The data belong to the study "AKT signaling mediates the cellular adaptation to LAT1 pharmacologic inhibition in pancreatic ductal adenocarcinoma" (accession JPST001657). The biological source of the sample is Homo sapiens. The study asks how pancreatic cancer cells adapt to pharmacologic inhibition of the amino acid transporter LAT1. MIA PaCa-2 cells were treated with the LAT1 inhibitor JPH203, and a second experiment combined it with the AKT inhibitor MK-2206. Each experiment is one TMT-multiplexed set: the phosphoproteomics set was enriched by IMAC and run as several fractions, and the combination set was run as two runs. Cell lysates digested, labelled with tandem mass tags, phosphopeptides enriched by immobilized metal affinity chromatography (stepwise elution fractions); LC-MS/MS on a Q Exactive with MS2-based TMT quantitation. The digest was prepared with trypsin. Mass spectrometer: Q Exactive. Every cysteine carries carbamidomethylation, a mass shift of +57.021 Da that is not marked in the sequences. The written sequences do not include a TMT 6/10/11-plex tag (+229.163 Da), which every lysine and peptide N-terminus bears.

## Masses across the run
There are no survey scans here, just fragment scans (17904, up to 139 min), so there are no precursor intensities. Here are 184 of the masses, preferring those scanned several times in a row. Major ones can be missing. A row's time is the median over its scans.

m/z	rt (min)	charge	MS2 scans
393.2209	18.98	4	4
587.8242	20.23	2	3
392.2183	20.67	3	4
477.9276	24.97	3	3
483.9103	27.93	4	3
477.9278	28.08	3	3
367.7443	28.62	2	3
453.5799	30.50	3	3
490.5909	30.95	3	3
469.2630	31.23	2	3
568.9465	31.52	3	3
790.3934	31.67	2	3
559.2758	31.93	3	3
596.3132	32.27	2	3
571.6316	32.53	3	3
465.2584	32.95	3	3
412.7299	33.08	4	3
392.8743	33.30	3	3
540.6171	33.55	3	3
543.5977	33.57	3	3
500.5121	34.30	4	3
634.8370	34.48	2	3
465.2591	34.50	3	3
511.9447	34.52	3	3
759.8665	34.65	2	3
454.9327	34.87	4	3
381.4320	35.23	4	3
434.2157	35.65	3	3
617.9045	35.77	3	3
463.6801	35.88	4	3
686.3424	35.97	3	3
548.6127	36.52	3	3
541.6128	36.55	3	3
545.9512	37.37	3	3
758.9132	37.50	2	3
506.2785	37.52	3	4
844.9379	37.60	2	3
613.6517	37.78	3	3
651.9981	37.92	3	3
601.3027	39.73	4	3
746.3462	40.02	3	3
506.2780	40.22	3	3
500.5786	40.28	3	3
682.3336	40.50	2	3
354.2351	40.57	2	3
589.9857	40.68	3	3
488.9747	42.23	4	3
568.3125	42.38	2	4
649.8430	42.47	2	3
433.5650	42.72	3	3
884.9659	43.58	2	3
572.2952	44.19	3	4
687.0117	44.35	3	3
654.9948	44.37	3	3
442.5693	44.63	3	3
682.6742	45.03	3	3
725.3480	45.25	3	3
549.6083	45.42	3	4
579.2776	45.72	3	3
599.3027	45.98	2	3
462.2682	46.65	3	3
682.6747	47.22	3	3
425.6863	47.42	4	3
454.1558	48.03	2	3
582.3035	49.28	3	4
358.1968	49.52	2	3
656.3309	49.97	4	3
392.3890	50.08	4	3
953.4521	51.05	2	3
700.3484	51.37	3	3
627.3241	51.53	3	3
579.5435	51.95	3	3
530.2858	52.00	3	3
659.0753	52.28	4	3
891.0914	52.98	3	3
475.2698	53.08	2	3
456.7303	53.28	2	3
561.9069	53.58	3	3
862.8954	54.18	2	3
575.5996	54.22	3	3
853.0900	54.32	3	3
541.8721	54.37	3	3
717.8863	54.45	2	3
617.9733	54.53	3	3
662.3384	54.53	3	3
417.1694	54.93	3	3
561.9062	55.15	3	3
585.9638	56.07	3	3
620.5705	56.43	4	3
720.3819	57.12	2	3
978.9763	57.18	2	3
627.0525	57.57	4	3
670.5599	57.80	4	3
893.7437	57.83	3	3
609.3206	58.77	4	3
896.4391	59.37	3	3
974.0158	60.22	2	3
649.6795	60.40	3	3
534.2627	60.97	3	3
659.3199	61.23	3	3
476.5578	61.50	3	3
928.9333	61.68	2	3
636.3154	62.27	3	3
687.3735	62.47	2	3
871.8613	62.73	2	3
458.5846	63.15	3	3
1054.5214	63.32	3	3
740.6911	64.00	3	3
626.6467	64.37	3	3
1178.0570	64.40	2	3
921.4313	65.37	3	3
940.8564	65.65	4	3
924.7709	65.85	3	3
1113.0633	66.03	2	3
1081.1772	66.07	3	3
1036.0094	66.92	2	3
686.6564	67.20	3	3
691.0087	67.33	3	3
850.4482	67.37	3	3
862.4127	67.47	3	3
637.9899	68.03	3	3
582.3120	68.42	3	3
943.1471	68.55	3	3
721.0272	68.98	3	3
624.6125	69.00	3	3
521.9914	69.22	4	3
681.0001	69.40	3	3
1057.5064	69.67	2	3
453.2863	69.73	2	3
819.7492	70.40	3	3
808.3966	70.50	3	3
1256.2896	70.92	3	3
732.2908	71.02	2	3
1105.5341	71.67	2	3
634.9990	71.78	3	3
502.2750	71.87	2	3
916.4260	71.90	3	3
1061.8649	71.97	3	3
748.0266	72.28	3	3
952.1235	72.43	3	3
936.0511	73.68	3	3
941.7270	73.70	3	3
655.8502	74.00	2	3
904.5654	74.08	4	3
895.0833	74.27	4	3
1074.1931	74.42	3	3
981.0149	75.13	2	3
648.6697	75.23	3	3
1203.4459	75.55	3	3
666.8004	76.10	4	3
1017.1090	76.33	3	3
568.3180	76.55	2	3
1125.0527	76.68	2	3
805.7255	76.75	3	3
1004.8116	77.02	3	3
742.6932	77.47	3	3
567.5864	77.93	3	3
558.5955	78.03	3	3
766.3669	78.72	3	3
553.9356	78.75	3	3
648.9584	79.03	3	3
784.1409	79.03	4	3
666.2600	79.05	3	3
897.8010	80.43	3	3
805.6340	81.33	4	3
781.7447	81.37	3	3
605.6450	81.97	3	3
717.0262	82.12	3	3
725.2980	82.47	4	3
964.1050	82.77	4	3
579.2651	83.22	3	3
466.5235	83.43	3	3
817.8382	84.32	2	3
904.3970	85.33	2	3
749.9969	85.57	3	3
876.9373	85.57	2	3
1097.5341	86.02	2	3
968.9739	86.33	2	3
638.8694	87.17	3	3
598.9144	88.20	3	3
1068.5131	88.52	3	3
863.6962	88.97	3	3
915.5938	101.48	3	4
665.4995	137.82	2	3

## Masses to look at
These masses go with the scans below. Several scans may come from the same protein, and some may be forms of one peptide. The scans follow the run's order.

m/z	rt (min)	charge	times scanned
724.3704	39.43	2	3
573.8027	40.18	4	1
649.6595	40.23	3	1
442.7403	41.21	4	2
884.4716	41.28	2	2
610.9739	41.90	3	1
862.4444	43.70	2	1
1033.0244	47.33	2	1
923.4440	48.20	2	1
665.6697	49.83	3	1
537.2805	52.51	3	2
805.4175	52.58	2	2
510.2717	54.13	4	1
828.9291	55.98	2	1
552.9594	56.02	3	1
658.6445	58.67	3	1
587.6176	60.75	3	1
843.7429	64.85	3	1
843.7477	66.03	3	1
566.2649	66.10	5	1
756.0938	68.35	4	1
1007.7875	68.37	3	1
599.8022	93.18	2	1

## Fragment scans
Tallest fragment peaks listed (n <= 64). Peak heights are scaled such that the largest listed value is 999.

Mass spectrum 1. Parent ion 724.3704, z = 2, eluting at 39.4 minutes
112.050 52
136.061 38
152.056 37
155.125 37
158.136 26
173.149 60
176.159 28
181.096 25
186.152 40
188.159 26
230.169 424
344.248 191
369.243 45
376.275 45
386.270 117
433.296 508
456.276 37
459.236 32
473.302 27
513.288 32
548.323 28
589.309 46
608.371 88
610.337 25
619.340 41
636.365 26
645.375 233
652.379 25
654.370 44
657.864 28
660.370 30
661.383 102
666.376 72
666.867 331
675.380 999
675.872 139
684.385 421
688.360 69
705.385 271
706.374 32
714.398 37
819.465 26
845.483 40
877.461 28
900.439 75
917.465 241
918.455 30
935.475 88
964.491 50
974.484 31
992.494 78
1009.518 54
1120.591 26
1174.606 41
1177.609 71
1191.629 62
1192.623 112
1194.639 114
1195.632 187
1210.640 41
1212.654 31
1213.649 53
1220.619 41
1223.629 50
Top hit: RSYS(ph)PDGK (high, 99%)
Fragment ions:
376.275  y_1
433.296  y_2
548.323  y_3
645.375  y_4
386.270  b_1
473.302  b_2
636.365  b_3
714.398  y_5-H3PO4
877.461  y_6-H3PO4
964.491  y_7-H3PO4
456.276  b_2-NH3
619.340  b_3-NH3
705.385  b_4-H3PO4
917.465  b_6-H3PO4
459.236  b_6-H3PO4(2+)
974.484  b_7-H3PO4
608.371  a_3
675.380  p-H3PO4(2+)
230.169  intact tag

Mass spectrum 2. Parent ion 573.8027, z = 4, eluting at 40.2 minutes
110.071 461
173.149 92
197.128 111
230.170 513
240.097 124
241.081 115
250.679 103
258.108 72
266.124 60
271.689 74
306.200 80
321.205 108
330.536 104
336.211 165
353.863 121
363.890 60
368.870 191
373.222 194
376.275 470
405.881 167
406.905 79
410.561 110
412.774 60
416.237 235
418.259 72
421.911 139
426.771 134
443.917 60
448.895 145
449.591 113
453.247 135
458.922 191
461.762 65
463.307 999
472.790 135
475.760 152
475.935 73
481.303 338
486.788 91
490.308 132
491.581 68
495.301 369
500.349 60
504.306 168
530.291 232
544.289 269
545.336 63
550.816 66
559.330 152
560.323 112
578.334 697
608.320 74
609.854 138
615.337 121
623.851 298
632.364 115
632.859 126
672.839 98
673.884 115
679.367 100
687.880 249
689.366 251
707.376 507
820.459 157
Top hit: RRS(ph)LQHQEQLEDSK (high, 99%)
Fragment ions:
376.275  y_1
463.307  y_2
578.334  y_3
707.376  y_4
820.459  y_5
271.689  b_2(2+)
475.760  b_5(2+)
544.289  b_6(2+)
608.320  b_7(2+)
405.881  b_7(3+)
672.839  b_8(2+)
448.895  b_8(3+)
491.581  b_9(3+)
560.323  y_3-H2O
689.366  y_4-H2O
306.200  b_3-H3PO4(2+)
426.771  b_5-H3PO4(2+)
495.301  b_6-H3PO4(2+)
559.330  b_7-H3PO4(2+)
623.851  b_8-H3PO4(2+)
687.880  b_9-H3PO4(2+)
240.097  int(QE-H2O)
258.108  int(QE)
266.124  int(QH)
110.071  imm. H
230.170  intact tag

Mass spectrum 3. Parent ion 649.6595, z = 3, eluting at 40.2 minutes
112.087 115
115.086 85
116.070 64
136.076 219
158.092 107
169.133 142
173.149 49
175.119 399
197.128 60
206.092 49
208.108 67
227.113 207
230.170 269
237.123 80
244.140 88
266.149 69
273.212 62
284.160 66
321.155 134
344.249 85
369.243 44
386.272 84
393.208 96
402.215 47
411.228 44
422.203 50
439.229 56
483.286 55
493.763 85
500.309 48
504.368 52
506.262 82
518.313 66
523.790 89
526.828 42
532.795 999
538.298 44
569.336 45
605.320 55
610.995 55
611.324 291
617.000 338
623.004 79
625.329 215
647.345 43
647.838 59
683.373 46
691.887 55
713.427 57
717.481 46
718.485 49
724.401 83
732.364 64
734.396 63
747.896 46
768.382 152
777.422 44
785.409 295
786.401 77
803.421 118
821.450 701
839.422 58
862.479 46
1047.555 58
Top hit: RNS(ph)TDSRPVSVTYR (medium, 70%); RNST(ph)DSRPVSVTYR (very low, 20%); RNSTDS(ph)RPVSVTYR (very low, 10%)
Fragment ions for the leading candidate:
175.119  y_1
439.229  y_3
538.298  y_4
625.329  y_5
724.401  y_6
821.450  y_7
411.228  y_7(2+)
532.795  y_9(2+)
386.272  b_1
500.309  b_2
158.092  y_1-NH3
321.155  y_2-NH3
422.203  y_3-NH3
1047.555  y_9-NH3
523.790  y_9-H2O(2+)
732.364  y_13-H3PO4(2+)
483.286  b_2-NH3
569.336  b_3-H3PO4
785.409  b_5-H3PO4
393.208  b_5-H3PO4(2+)
617.000  p-H3PO4(3+)
169.133  int(PV-CO)
197.128  int(PV)
244.140  int(SR)
266.149  int(PVS-H2O)
284.160  int(PVS)
112.087  imm. R-NH3
136.076  imm. Y
230.170  intact tag

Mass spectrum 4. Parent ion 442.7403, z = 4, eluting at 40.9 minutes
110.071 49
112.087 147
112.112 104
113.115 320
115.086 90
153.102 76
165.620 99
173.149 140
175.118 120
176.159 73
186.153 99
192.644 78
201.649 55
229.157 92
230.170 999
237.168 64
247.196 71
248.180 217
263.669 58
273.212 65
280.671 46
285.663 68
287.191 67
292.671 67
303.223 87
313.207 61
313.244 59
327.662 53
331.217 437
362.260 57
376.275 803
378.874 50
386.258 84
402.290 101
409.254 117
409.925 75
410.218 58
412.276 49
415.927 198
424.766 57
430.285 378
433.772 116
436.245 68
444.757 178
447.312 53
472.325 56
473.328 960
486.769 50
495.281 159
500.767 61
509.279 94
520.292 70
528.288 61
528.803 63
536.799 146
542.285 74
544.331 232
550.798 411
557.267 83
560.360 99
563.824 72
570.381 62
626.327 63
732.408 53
Top hit: TVNSTRET(ph)PPK (high, 99%)
Fragment ions:
376.275  y_1
473.328  y_2
237.168  y_2(2+)
570.381  y_3
331.217  b_1
430.285  b_2
544.331  b_3
732.408  b_5
444.757  b_6(2+)
509.279  b_7(2+)
563.824  y_8-H3PO4(2+)
412.276  b_2-H2O
436.245  b_6-NH3(2+)
500.767  b_7-NH3(2+)
550.798  b_8-H3PO4(2+)
303.223  a_1
402.290  a_2
112.087  imm. R-NH3
230.170  intact tag

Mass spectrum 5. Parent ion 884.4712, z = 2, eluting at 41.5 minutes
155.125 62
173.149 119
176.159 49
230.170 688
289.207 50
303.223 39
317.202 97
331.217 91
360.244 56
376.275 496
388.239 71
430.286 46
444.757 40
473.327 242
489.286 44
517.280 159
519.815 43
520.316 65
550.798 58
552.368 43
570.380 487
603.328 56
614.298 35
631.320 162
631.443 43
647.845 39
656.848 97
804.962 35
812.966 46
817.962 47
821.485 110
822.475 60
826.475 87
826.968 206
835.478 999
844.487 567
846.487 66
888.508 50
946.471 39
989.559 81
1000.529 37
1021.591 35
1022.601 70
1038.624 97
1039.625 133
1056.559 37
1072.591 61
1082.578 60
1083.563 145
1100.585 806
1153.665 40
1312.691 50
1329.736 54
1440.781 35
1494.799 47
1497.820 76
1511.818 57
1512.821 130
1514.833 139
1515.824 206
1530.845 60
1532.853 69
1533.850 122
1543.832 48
Same neutral mass as scan 4, in a different charge state. Recurring here: that scan's b_1, b_2, b_6(2+), y_1, y_2 and y_3.
Top hit: TVNSTRET(ph)PPK (high, 99%)
Fragment ions:
376.275  y_1
473.327  y_2
570.380  y_3
331.217  b_1
430.286  b_2
888.508  b_6
444.757  b_6(2+)
552.368  y_3-H2O
1000.529  b_7-NH3
1100.585  b_8-H3PO4
550.798  b_8-H3PO4(2+)
647.845  b_10-H3PO4(2+)
303.223  a_1
835.478  p-H3PO4(2+)
230.170  intact tag

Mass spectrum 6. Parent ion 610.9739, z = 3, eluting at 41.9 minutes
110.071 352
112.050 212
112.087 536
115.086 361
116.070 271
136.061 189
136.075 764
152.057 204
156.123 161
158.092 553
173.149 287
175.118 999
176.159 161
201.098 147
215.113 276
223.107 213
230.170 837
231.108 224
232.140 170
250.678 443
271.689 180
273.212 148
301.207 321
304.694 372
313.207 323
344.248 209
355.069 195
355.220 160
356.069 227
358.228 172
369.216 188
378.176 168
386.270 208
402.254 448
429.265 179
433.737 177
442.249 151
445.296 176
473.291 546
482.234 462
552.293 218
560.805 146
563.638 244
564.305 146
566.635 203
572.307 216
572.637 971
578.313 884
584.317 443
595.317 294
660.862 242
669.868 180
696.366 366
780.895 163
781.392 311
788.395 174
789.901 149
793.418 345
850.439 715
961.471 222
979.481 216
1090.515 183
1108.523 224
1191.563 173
Top hit: RRT(ph)EEGPTLSYGR (high, 99%)
Fragment ions:
175.118  y_1
232.140  y_2
482.234  y_4
595.317  y_5
696.366  y_6
793.418  y_7
850.439  y_8
979.481  y_9
1108.523  y_10
386.270  b_1
271.689  b_2(2+)
158.092  y_1-NH3
215.113  y_2-NH3
378.176  y_3-NH3
961.471  y_9-H2O
1090.515  y_10-H2O
1191.563  y_11-H3PO4
313.207  b_3-H3PO4(2+)
442.249  b_5-H3PO4(2+)
669.868  b_10-H3PO4(2+)
578.313  p-H3PO4(3+)
112.087  imm. R-NH3
136.075  imm. Y
230.170  intact tag

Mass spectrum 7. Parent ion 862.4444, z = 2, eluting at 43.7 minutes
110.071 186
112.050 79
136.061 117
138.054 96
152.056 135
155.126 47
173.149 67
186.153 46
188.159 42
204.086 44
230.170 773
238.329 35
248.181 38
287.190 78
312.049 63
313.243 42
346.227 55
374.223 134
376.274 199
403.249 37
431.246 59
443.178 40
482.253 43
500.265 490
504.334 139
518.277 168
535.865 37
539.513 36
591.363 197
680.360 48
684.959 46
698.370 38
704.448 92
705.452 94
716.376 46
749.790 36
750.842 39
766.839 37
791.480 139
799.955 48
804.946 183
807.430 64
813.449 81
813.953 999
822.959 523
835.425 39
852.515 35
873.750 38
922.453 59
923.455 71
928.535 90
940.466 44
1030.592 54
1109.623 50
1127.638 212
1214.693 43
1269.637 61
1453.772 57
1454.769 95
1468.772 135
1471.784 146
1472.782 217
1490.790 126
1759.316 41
Top hit: GSGSPT(ph)HSLSQK (low, 60%); GSGS(ph)PTHSLSQK (very low, 35%)
Fragment ions for the leading candidate:
376.274  y_1
504.334  y_2
591.363  y_3
704.448  y_4
791.480  y_5
928.535  y_6
287.190  b_1
374.223  b_2
431.246  b_3
518.277  b_4
500.265  b_4-H2O
698.370  b_6-H3PO4
835.425  b_7-H3PO4
922.453  b_8-H3PO4
346.227  a_2
403.249  a_3
813.449  p-H3PO4(2+)
110.071  imm. H
230.170  intact tag

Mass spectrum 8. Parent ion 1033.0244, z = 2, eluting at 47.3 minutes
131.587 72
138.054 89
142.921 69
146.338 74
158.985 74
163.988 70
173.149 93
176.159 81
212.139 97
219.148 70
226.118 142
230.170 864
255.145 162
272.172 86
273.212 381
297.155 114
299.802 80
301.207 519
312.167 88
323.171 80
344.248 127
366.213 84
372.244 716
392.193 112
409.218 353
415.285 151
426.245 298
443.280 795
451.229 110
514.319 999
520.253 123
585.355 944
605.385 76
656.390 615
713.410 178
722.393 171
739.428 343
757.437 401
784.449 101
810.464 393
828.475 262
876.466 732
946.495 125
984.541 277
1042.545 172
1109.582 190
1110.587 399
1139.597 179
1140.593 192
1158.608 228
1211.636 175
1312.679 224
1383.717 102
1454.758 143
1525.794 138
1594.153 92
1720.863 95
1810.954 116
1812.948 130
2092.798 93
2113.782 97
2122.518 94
Top hit: AAAAAATAPPS(ph)PGPAQPGPR (high, 99%)
Fragment ions:
272.172  y_2
426.245  y_4
722.393  y_7
876.466  y_9
301.207  b_1
372.244  b_2
443.280  b_3
514.319  b_4
585.355  b_5
656.390  b_6
757.437  b_7
828.475  b_8
255.145  y_2-NH3
312.167  y_3-NH3
409.218  y_4-NH3
1042.545  y_11-H3PO4
1139.597  y_12-H3PO4
739.428  b_7-H2O
810.464  b_8-H2O
273.212  a_1
344.248  a_2
415.285  a_3
226.118  int(QP)
297.155  int(PAQ)
323.171  int(PGPA)
451.229  int(PGPAQ)
230.170  intact tag
1140.593  y_12-H3PO4 isotope

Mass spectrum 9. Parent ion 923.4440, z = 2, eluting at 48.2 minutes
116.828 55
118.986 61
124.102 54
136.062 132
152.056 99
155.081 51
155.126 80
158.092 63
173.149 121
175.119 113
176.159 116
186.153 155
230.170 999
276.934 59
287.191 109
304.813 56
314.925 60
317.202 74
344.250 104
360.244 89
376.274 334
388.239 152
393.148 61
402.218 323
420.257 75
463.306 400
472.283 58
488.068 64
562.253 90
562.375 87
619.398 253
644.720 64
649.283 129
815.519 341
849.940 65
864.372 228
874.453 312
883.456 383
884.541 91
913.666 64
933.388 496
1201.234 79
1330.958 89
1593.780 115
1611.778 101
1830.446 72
Top hit: GDCSTNS(ph)PVGVSK (high, 99%)
Fragment ions:
376.274  y_1
463.306  y_2
562.375  y_3
619.398  y_4
815.519  y_6
287.191  b_1
402.218  b_2
562.253  b_3
649.283  b_4
864.372  b_6
884.541  y_7-H3PO4
933.388  b_7-H3PO4
874.453  p-H3PO4(2+)
230.170  intact tag

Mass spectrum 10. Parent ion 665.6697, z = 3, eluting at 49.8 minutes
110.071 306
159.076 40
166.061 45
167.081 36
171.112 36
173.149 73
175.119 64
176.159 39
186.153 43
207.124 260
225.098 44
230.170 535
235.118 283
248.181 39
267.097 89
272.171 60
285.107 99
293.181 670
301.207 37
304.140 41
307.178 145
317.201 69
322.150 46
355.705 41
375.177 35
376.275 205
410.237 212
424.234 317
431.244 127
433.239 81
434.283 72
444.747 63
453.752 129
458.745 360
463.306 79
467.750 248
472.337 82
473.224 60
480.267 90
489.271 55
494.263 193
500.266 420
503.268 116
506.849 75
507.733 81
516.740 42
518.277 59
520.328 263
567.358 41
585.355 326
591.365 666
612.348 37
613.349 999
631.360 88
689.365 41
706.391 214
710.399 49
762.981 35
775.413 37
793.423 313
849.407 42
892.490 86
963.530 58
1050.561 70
Top hit: SNS(ph)LPHSAVSNAGSK with an M+1 precursor (fairly high, 85%); SNSLPHS(ph)AVSNAGSK with an M+1 precursor (very low, 5%)
Fragment ions for the leading candidate:
376.275  y_1
463.306  y_2
520.328  y_3
591.365  y_4
317.201  b_1
431.244  b_2
473.224  b_6(2+)
516.740  b_7(2+)
775.413  y_6-NH3
500.266  b_3-H3PO4
613.349  b_4-H3PO4
710.399  b_5-H3PO4
424.234  b_6-H3PO4(2+)
467.750  b_7-H3PO4(2+)
507.733  b_7-H2O(2+)
503.268  b_8-H3PO4(2+)
159.076  int(SA)
171.112  int(AV)
207.124  int(PH-CO)
225.098  int(HS)
235.118  int(PH)
304.140  int(PHS-H2O)
322.150  int(PHS)
110.071  imm. H
230.170  intact tag

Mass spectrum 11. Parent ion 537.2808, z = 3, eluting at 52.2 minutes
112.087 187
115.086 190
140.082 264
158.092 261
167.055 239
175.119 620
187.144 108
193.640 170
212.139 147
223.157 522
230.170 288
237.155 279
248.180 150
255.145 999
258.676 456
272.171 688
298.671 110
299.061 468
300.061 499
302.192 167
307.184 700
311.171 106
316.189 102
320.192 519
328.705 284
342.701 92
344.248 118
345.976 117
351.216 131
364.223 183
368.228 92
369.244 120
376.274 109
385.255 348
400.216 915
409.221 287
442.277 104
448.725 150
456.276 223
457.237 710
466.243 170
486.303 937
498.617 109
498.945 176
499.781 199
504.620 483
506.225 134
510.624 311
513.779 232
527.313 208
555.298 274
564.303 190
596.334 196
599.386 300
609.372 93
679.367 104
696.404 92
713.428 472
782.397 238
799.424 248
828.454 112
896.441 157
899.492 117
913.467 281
Top hit: RSAS(ph)ADNLTLPR (high, 99%)
Fragment ions:
175.119  y_1
272.171  y_2
385.255  y_3
486.303  y_4
599.386  y_5
713.428  y_6
828.454  y_7
899.492  y_8
193.640  b_1(2+)
237.155  b_2(2+)
506.225  b_7(2+)
158.092  y_1-NH3
255.145  y_2-NH3
368.228  y_3-NH3
696.404  y_6-NH3
456.276  b_2-NH3
527.313  b_3-NH3
307.184  b_4-H3PO4(2+)
342.701  b_5-H3PO4(2+)
799.424  b_6-H3PO4
400.216  b_6-H3PO4(2+)
913.467  b_7-H3PO4
457.237  b_7-H3PO4(2+)
513.779  b_8-H3PO4(2+)
564.303  b_9-H3PO4(2+)
504.620  p-H3PO4(3+)
112.087  imm. R-NH3
230.170  intact tag

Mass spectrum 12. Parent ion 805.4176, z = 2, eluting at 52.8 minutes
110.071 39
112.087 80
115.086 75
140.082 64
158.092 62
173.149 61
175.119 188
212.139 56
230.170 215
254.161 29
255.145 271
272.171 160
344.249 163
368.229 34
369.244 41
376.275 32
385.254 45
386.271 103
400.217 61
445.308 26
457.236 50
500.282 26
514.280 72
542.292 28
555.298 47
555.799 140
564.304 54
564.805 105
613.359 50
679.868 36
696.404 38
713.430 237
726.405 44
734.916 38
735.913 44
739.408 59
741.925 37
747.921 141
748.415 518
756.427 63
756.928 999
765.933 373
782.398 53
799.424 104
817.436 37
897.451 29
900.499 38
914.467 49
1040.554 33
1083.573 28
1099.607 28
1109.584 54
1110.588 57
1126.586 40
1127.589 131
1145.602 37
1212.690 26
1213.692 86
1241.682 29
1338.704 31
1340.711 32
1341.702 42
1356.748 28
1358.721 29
Same neutral mass as scan 11, in a different charge state. Shared peaks include scan 11's y_1, y_2, y_3 and y_6.
Top hit: RSAS(ph)ADNLTLPR (medium, 65%); RS(ph)ASADNLTLPR (very low, 35%)
Fragment ions for the leading candidate:
175.119  y_1
272.171  y_2
385.254  y_3
713.430  y_6
386.271  b_1
158.092  y_1-NH3
254.161  y_2-H2O
255.145  y_2-NH3
368.229  y_3-NH3
696.404  y_6-NH3
1126.586  y_11-H3PO4
613.359  b_4-H3PO4
799.424  b_6-H3PO4
400.217  b_6-H3PO4(2+)
457.236  b_7-H3PO4(2+)
1127.589  b_9-H3PO4
564.304  b_9-H3PO4(2+)
445.308  a_2
756.427  p-H3PO4(2+)
112.087  imm. R-NH3
230.170  intact tag

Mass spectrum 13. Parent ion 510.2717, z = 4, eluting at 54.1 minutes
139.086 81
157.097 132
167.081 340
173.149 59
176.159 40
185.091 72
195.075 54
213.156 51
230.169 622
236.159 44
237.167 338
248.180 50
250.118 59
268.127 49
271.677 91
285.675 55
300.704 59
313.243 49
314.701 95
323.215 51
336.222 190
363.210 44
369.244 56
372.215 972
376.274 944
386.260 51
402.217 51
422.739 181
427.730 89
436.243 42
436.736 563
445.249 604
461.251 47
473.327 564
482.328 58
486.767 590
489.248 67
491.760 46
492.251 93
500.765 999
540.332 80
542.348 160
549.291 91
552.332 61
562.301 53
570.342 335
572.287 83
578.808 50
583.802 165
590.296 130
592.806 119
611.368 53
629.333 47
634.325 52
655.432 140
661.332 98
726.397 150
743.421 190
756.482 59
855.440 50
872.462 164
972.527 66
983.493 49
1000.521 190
Top hit: RLEDEQPSTLS(ph)PK (high, 99%)
Fragment ions:
376.274  y_1
473.327  y_2
237.167  y_2(2+)
427.730  y_5(2+)
583.802  y_8(2+)
314.701  b_3(2+)
743.421  b_4
372.215  b_4(2+)
872.462  b_5
436.736  b_5(2+)
1000.521  b_6
500.765  b_6(2+)
549.291  b_7(2+)
592.806  b_8(2+)
542.348  y_3-H3PO4
271.677  y_3-H3PO4(2+)
655.432  y_4-H3PO4
756.482  y_5-H3PO4
482.328  b_2-NH3
611.368  b_3-NH3
726.397  b_4-NH3
363.210  b_4-H2O(2+)
855.440  b_5-NH3
983.493  b_6-NH3
491.760  b_6-H2O(2+)
492.251  b_6-NH3(2+)
634.325  b_9-H2O(2+)
972.527  a_6
157.097  int(PS-CO)
167.081  int(PS-H2O)
185.091  int(PS)
230.169  intact tag

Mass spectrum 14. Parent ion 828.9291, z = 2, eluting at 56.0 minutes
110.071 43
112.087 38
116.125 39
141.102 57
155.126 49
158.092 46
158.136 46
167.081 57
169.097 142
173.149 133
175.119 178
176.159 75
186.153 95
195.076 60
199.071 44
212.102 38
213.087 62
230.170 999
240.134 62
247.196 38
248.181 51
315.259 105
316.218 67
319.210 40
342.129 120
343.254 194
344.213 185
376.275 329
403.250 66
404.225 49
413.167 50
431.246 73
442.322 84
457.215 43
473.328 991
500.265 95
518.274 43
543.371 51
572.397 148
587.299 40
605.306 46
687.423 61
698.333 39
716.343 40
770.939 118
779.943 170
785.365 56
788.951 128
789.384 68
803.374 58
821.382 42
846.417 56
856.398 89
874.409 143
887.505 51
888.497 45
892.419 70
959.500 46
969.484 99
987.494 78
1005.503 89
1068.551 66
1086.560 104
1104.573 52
Top hit: NSSSES(ph)AIVPK (medium, 80%); NSSS(ph)ESAIVPK (very low, 5%)
Fragment ions for the leading candidate:
376.275  y_1
473.328  y_2
572.397  y_3
344.213  b_1
431.246  b_2
518.274  b_3
605.306  b_4
500.265  b_3-H2O
587.299  b_4-H2O
716.343  b_5-H2O
803.374  b_6-H3PO4
874.409  b_7-H3PO4
987.494  b_8-H3PO4
1086.560  b_9-H3PO4
316.218  a_1
403.250  a_2
779.943  p-H3PO4(2+)
230.170  intact tag

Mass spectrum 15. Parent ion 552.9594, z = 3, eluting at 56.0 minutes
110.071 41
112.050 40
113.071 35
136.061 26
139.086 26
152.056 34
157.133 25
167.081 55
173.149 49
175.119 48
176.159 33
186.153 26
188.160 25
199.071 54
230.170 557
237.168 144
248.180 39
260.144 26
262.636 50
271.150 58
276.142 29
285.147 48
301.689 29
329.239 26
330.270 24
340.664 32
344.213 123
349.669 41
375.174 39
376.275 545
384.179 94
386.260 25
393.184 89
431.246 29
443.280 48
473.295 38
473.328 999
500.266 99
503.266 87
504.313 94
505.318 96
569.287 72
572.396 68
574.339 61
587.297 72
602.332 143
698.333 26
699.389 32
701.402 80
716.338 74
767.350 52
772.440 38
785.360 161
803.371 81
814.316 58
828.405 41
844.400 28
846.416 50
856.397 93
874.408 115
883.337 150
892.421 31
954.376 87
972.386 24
Top hit: NSS(ph)SESAIVPK (medium, 75%); NSSS(ph)ESAIVPK (very low, 20%)
Fragment ions for the leading candidate:
376.275  y_1
473.328  y_2
237.168  y_2(2+)
572.396  y_3
344.213  b_1
431.246  b_2
814.316  b_5
972.386  b_7
500.266  b_3-H3PO4
587.297  b_4-H3PO4
716.338  b_5-H3PO4
803.371  b_6-H3PO4
883.337  b_6-H2O
874.408  b_7-H3PO4
954.376  b_7-H2O
230.170  intact tag

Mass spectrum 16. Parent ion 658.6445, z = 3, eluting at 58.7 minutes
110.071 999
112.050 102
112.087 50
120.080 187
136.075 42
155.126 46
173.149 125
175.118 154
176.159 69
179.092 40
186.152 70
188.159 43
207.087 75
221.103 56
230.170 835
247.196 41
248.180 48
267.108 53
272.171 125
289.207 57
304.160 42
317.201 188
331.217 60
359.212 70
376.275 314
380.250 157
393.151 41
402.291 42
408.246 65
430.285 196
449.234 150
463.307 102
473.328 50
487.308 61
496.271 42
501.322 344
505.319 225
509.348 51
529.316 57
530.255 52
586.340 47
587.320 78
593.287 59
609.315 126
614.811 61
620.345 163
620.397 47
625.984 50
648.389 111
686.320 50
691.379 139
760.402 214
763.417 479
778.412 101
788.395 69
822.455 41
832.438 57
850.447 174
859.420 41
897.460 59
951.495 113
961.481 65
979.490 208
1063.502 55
Top hit: SLAFDSEHS(ph)ADEK (high, 99%)
Fragment ions:
376.275  y_1
505.319  y_2
620.345  y_3
691.379  y_4
317.201  b_1
430.285  b_2
501.322  b_3
648.389  b_4
763.417  b_5
850.447  b_6
979.490  b_7
487.308  y_2-H2O
760.402  y_5-H3PO4
897.460  y_6-H3PO4
449.234  y_6-H3PO4(2+)
832.438  b_6-H2O
961.481  b_7-H2O
593.287  b_9-H3PO4(2+)
686.320  b_11-H3PO4(2+)
289.207  a_1
402.291  a_2
473.328  a_3
620.397  a_4
822.455  a_6
951.495  a_7
625.984  p-H3PO4(3+)
267.108  int(EH)
110.071  imm. H
120.080  imm. F
230.170  intact tag

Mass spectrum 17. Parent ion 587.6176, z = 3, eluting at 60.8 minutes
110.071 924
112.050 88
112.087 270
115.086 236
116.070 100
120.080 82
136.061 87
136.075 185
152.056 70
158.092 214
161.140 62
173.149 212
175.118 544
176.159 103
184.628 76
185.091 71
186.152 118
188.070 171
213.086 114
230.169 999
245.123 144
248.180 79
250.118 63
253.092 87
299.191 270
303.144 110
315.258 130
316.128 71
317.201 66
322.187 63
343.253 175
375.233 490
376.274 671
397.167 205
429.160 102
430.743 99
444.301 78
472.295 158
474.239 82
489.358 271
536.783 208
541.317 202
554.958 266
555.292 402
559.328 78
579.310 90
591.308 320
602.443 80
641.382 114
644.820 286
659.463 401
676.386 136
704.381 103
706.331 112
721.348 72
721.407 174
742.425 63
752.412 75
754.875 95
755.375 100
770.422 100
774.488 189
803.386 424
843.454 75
Top hit: LES(ph)YRPDTDLSR (high, 99%)
Fragment ions:
175.118  y_1
375.233  y_3
591.308  y_5
706.331  y_6
803.386  y_7
343.253  b_1
472.295  b_2
158.092  y_1-NH3
245.123  y_2-NH3
541.317  b_3-H3PO4
704.381  b_4-H3PO4
430.743  b_5-H3PO4(2+)
536.783  b_7-H3PO4(2+)
644.820  b_9-H3PO4(2+)
315.258  a_1
444.301  a_2
554.958  p-H3PO4(3+)
429.160  int(PDTD)
112.087  imm. R-NH3
136.075  imm. Y
230.169  intact tag
555.292  p-H3PO4(3+) isotope

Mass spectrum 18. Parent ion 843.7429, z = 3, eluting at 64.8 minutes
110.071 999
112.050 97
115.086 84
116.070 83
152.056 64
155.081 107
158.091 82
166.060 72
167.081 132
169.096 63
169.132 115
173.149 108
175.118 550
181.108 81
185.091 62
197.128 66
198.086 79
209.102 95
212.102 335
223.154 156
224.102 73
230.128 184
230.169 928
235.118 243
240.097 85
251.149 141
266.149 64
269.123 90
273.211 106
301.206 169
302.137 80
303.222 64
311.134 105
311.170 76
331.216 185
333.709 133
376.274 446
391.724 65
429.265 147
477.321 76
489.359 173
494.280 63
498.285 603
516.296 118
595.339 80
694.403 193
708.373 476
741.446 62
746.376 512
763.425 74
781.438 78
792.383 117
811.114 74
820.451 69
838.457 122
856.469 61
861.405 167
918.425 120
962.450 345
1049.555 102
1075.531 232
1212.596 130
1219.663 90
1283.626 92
Top hit: AQS(ph)PVSGPNVAHLTDGATLNDR (fairly high, 90%)
Fragment ions:
175.118  y_1
746.376  y_7
861.405  y_8
962.450  y_9
1075.531  y_10
1212.596  y_11
1283.626  y_12
301.206  b_1
429.265  b_2
792.383  b_5
158.091  y_1-NH3
498.285  b_3-H3PO4
595.339  b_4-H3PO4
694.403  b_5-H3PO4
781.438  b_6-H3PO4
838.457  b_7-H3PO4
918.425  b_7-H2O
1049.555  b_9-H3PO4
1219.663  b_11-H3PO4
273.211  a_1
155.081  int(GP)
169.132  int(PV-CO)
181.108  int(AH-CO)
197.128  int(PV)
209.102  int(AH)
212.102  int(PN)
223.154  int(HL-CO)
251.149  int(HL)
269.123  int(GPN)
311.170  int(PNV)
110.071  imm. H
230.169  intact tag

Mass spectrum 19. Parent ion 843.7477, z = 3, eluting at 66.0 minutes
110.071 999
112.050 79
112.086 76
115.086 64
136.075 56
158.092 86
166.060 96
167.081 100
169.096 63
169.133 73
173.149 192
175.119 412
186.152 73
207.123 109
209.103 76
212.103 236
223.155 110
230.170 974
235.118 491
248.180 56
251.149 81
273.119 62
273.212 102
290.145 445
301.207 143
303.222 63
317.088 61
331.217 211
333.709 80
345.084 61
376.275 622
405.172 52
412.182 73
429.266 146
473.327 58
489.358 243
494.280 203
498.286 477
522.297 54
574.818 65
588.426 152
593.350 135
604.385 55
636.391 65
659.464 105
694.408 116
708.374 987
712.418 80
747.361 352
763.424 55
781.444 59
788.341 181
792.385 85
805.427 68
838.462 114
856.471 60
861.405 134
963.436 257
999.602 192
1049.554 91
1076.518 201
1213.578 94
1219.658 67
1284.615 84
Same precursor as scan 18. Shared peaks include scan 18's b_1, b_2, b_5, y_1 and y_8.
Top hit: AQS(ph)PVSGPNVAHLTDGATLNDR (high, 98%)
Fragment ions:
175.119  y_1
290.145  y_2
861.405  y_8
301.207  b_1
429.266  b_2
792.385  b_5
158.092  y_1-NH3
273.119  y_2-NH3
498.286  b_3-H3PO4
694.408  b_5-H3PO4
781.444  b_6-H3PO4
838.462  b_7-H3PO4
1049.554  b_9-H3PO4
1219.658  b_11-H3PO4
273.212  a_1
110.071  imm. H
112.086  imm. R-NH3
230.170  intact tag

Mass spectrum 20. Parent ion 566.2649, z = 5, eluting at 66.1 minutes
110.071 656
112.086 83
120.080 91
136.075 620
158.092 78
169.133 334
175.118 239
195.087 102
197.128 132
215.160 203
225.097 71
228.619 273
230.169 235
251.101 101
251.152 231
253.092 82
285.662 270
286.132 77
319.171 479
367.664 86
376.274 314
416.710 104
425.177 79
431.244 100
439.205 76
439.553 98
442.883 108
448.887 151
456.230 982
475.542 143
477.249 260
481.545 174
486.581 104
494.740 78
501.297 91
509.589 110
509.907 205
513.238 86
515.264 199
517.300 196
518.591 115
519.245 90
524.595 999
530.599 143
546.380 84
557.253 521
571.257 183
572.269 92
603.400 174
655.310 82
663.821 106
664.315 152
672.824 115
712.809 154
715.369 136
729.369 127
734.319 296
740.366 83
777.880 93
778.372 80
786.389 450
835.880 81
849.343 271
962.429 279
Top hit: RDS(ph)FDDRGPSLNPVLDYDHGSR (high, 99%)
Fragment ions:
175.118  y_1
319.171  y_3
456.230  y_4
228.619  y_4(2+)
571.257  y_5
286.132  y_5(2+)
734.319  y_6
367.664  y_6(2+)
849.343  y_7
425.177  y_7(2+)
962.429  y_8
501.297  b_2
251.152  b_2(2+)
481.545  b_10(3+)
519.245  b_11(3+)
557.253  b_12(3+)
158.092  y_1-NH3
439.205  y_4-NH3
285.662  b_3-H3PO4(2+)
416.710  b_5-H3PO4(2+)
672.824  b_10-H3PO4(2+)
712.809  b_10-H2O(2+)
729.369  b_11-H3PO4(2+)
786.389  b_12-H3PO4(2+)
169.133  int(PV-CO)
195.087  int(HG)
197.128  int(PV)
225.097  int(DH-CO)
253.092  int(DH)
110.071  imm. H
112.086  imm. R-NH3
120.080  imm. F
136.075  imm. Y
230.169  intact tag

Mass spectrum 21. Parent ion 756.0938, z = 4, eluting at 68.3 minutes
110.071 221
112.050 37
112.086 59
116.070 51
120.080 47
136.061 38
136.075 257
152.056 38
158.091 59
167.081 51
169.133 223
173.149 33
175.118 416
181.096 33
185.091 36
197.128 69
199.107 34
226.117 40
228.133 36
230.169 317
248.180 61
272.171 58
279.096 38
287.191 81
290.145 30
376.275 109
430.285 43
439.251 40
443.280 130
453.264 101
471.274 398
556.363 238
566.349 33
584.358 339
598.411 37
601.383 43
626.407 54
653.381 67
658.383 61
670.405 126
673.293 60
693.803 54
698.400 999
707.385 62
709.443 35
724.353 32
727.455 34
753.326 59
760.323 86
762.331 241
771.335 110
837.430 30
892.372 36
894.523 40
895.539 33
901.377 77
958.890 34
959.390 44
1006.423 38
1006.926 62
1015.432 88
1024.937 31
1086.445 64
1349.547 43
Top hit: GPSLNPVLDYDHGSRS(ph)QESGYYDR (medium, 70%); GPSLNPVLDYDHGS(ph)RSQESGYYDR (very low, 20%)
Fragment ions for the leading candidate:
175.118  y_1
290.145  y_2
673.293  y_5
760.323  y_6
287.191  b_1
471.274  b_3
584.358  b_4
698.400  b_5
894.523  b_7
158.091  y_1-NH3
1086.445  y_9-H3PO4
693.803  y_12-H3PO4(2+)
762.331  y_13-H3PO4(2+)
901.377  y_15-H3PO4(2+)
958.890  y_16-H3PO4(2+)
1015.432  y_17-H3PO4(2+)
453.264  b_3-H2O
566.349  b_4-H2O
443.280  a_3
556.363  a_4
670.405  a_5
167.081  int(PS-H2O)
169.133  int(PV-CO)
185.091  int(PS)
197.128  int(PV)
228.133  int(LN)
279.096  int(DY)
110.071  imm. H
112.086  imm. R-NH3
136.075  imm. Y
230.169  intact tag
959.390  y_16-H3PO4(2+) isotope

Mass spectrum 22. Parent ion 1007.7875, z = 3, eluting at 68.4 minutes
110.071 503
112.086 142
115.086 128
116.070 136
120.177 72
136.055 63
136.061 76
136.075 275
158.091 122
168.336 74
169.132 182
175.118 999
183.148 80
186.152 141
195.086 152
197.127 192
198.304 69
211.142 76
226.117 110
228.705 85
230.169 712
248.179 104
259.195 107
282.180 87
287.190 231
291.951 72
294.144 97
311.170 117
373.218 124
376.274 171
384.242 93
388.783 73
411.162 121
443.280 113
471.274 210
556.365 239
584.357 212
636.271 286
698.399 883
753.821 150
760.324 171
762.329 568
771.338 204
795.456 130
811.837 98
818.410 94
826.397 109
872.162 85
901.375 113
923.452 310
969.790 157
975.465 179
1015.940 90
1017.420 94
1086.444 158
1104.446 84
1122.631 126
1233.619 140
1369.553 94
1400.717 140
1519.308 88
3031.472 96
Top hit: GPSLNPVLDYDHGS(ph)RSQESGYYDR (medium, 70%); GPSLNPVLDYDHGSRS(ph)QESGYYDR (very low, 30%)
Fragment ions for the leading candidate:
175.118  y_1
760.324  y_6
1017.420  y_8
1104.446  y_9
287.190  b_1
384.242  b_2
471.274  b_3
584.357  b_4
698.399  b_5
795.456  b_6
1122.631  b_9
1400.717  b_11
158.091  y_1-NH3
1086.444  y_9-H2O
762.329  y_13-H3PO4(2+)
901.375  y_15-H3PO4(2+)
259.195  a_1
443.280  a_3
556.365  a_4
169.132  int(PV-CO)
195.086  int(HG)
197.127  int(PV)
311.170  int(NPV)
110.071  imm. H
112.086  imm. R-NH3
136.075  imm. Y
230.169  intact tag

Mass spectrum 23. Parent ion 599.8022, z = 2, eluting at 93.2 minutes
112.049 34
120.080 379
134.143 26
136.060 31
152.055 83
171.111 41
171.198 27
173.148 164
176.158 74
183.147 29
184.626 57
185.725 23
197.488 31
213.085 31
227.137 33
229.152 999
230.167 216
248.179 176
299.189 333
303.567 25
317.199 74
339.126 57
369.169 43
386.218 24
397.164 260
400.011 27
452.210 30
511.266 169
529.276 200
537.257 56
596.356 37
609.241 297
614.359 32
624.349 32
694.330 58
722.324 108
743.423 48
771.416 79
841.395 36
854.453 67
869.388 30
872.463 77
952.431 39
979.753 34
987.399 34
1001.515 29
Top hit: S(ph)PDLFTPL (high, 99%)
Fragment ions:
229.152  y_2
397.164  b_1
609.241  b_3
722.324  b_4
869.388  b_5
511.266  b_3-H3PO4
624.349  b_4-H3PO4
771.416  b_5-H3PO4
872.463  b_6-H3PO4
952.431  b_6-H2O
369.169  a_1
694.330  a_4
841.395  a_5
213.085  int(PD)
120.080  imm. F
230.167  intact tag

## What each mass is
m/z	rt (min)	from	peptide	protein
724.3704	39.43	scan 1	RSYS(ph)PDGK	MATR3
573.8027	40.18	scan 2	RRS(ph)LQHQEQLEDSK	PIMREG
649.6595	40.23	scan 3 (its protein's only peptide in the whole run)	RNS(ph)TDSRPVSVTYR (site uncertain)	WDR20 (rests on one peptide)
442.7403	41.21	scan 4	TVNSTRET(ph)PPK	HP1BP3
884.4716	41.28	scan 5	TVNSTRET(ph)PPK	HP1BP3
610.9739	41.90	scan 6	RRT(ph)EEGPTLSYGR	MATR3
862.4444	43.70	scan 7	GSGSPT(ph)HSLSQK (site uncertain)	PIMREG
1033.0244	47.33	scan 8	AAAAAATAPPS(ph)PGPAQPGPR	SAMD1
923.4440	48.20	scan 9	GDCSTNS(ph)PVGVSK	NSD1
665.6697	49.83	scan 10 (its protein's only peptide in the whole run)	SNS(ph)LPHSAVSNAGSK with an M+1 precursor (site uncertain)	WDR20 (rests on one peptide)
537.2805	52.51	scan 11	RSAS(ph)ADNLTLPR	CCNY
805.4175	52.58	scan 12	RSAS(ph)ADNLTLPR (site uncertain)	CCNY
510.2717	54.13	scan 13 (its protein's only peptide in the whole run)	RLEDEQPSTLS(ph)PK	KCNMA1 (rests on one peptide)
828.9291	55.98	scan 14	NSSSES(ph)AIVPK (site uncertain)	VPS13D
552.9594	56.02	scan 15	NSS(ph)SESAIVPK (site uncertain)	VPS13D
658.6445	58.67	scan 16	SLAFDSEHS(ph)ADEK	NSD1
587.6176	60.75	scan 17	LES(ph)YRPDTDLSR	CCNY
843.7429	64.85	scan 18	AQS(ph)PVSGPNVAHLTDGATLNDR	VPS13D
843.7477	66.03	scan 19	AQS(ph)PVSGPNVAHLTDGATLNDR	VPS13D
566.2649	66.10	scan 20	RDS(ph)FDDRGPSLNPVLDYDHGSR	MATR3
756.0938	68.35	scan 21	GPSLNPVLDYDHGSRS(ph)QESGYYDR (site uncertain)	MATR3
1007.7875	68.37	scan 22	GPSLNPVLDYDHGS(ph)RSQESGYYDR (site uncertain)	MATR3
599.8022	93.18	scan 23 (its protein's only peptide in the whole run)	S(ph)PDLFTPL	PLEKHA4 (rests on one peptide)

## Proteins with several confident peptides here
- Scans 1, 6, 20, 21 and 22: 4 peptides of Matrin-3 (MATR3, P43243). These scans cover residues 148-160, 186-216 and 595-602 of its 847 residues.
- Scans 2 and 7: 2 peptides of Protein PIMREG (PIMREG, Q9BSJ6). These scans cover residues 14-27 and 128-139 of its 248 residues.
- Scans 3 and 10: 2 peptides of WD repeat-containing protein 20 (WDR20, Q8TBZ3). These scans cover residues 355-368 and 432-446 of its 569 residues.
- Scans 9 and 16: 2 peptides of Histone-lysine N-methyltransferase, H3 lysine-36 specific (NSD1, Q96L73). These scans cover residues 478-490 and 942-954 of its 2696 residues.
- Scans 11, 12 and 17: 2 peptides of Cyclin-Y (CCNY, Q8ND76). These scans cover residues 23-34 and 323-334 of its 341 residues.
- Scans 14, 15, 18 and 19: 2 peptides of Intermembrane lipid transfer protein VPS13D (VPS13D, Q5THJ4). These scans cover residues 1040-1061 and 2433-2443 of its 4388 residues.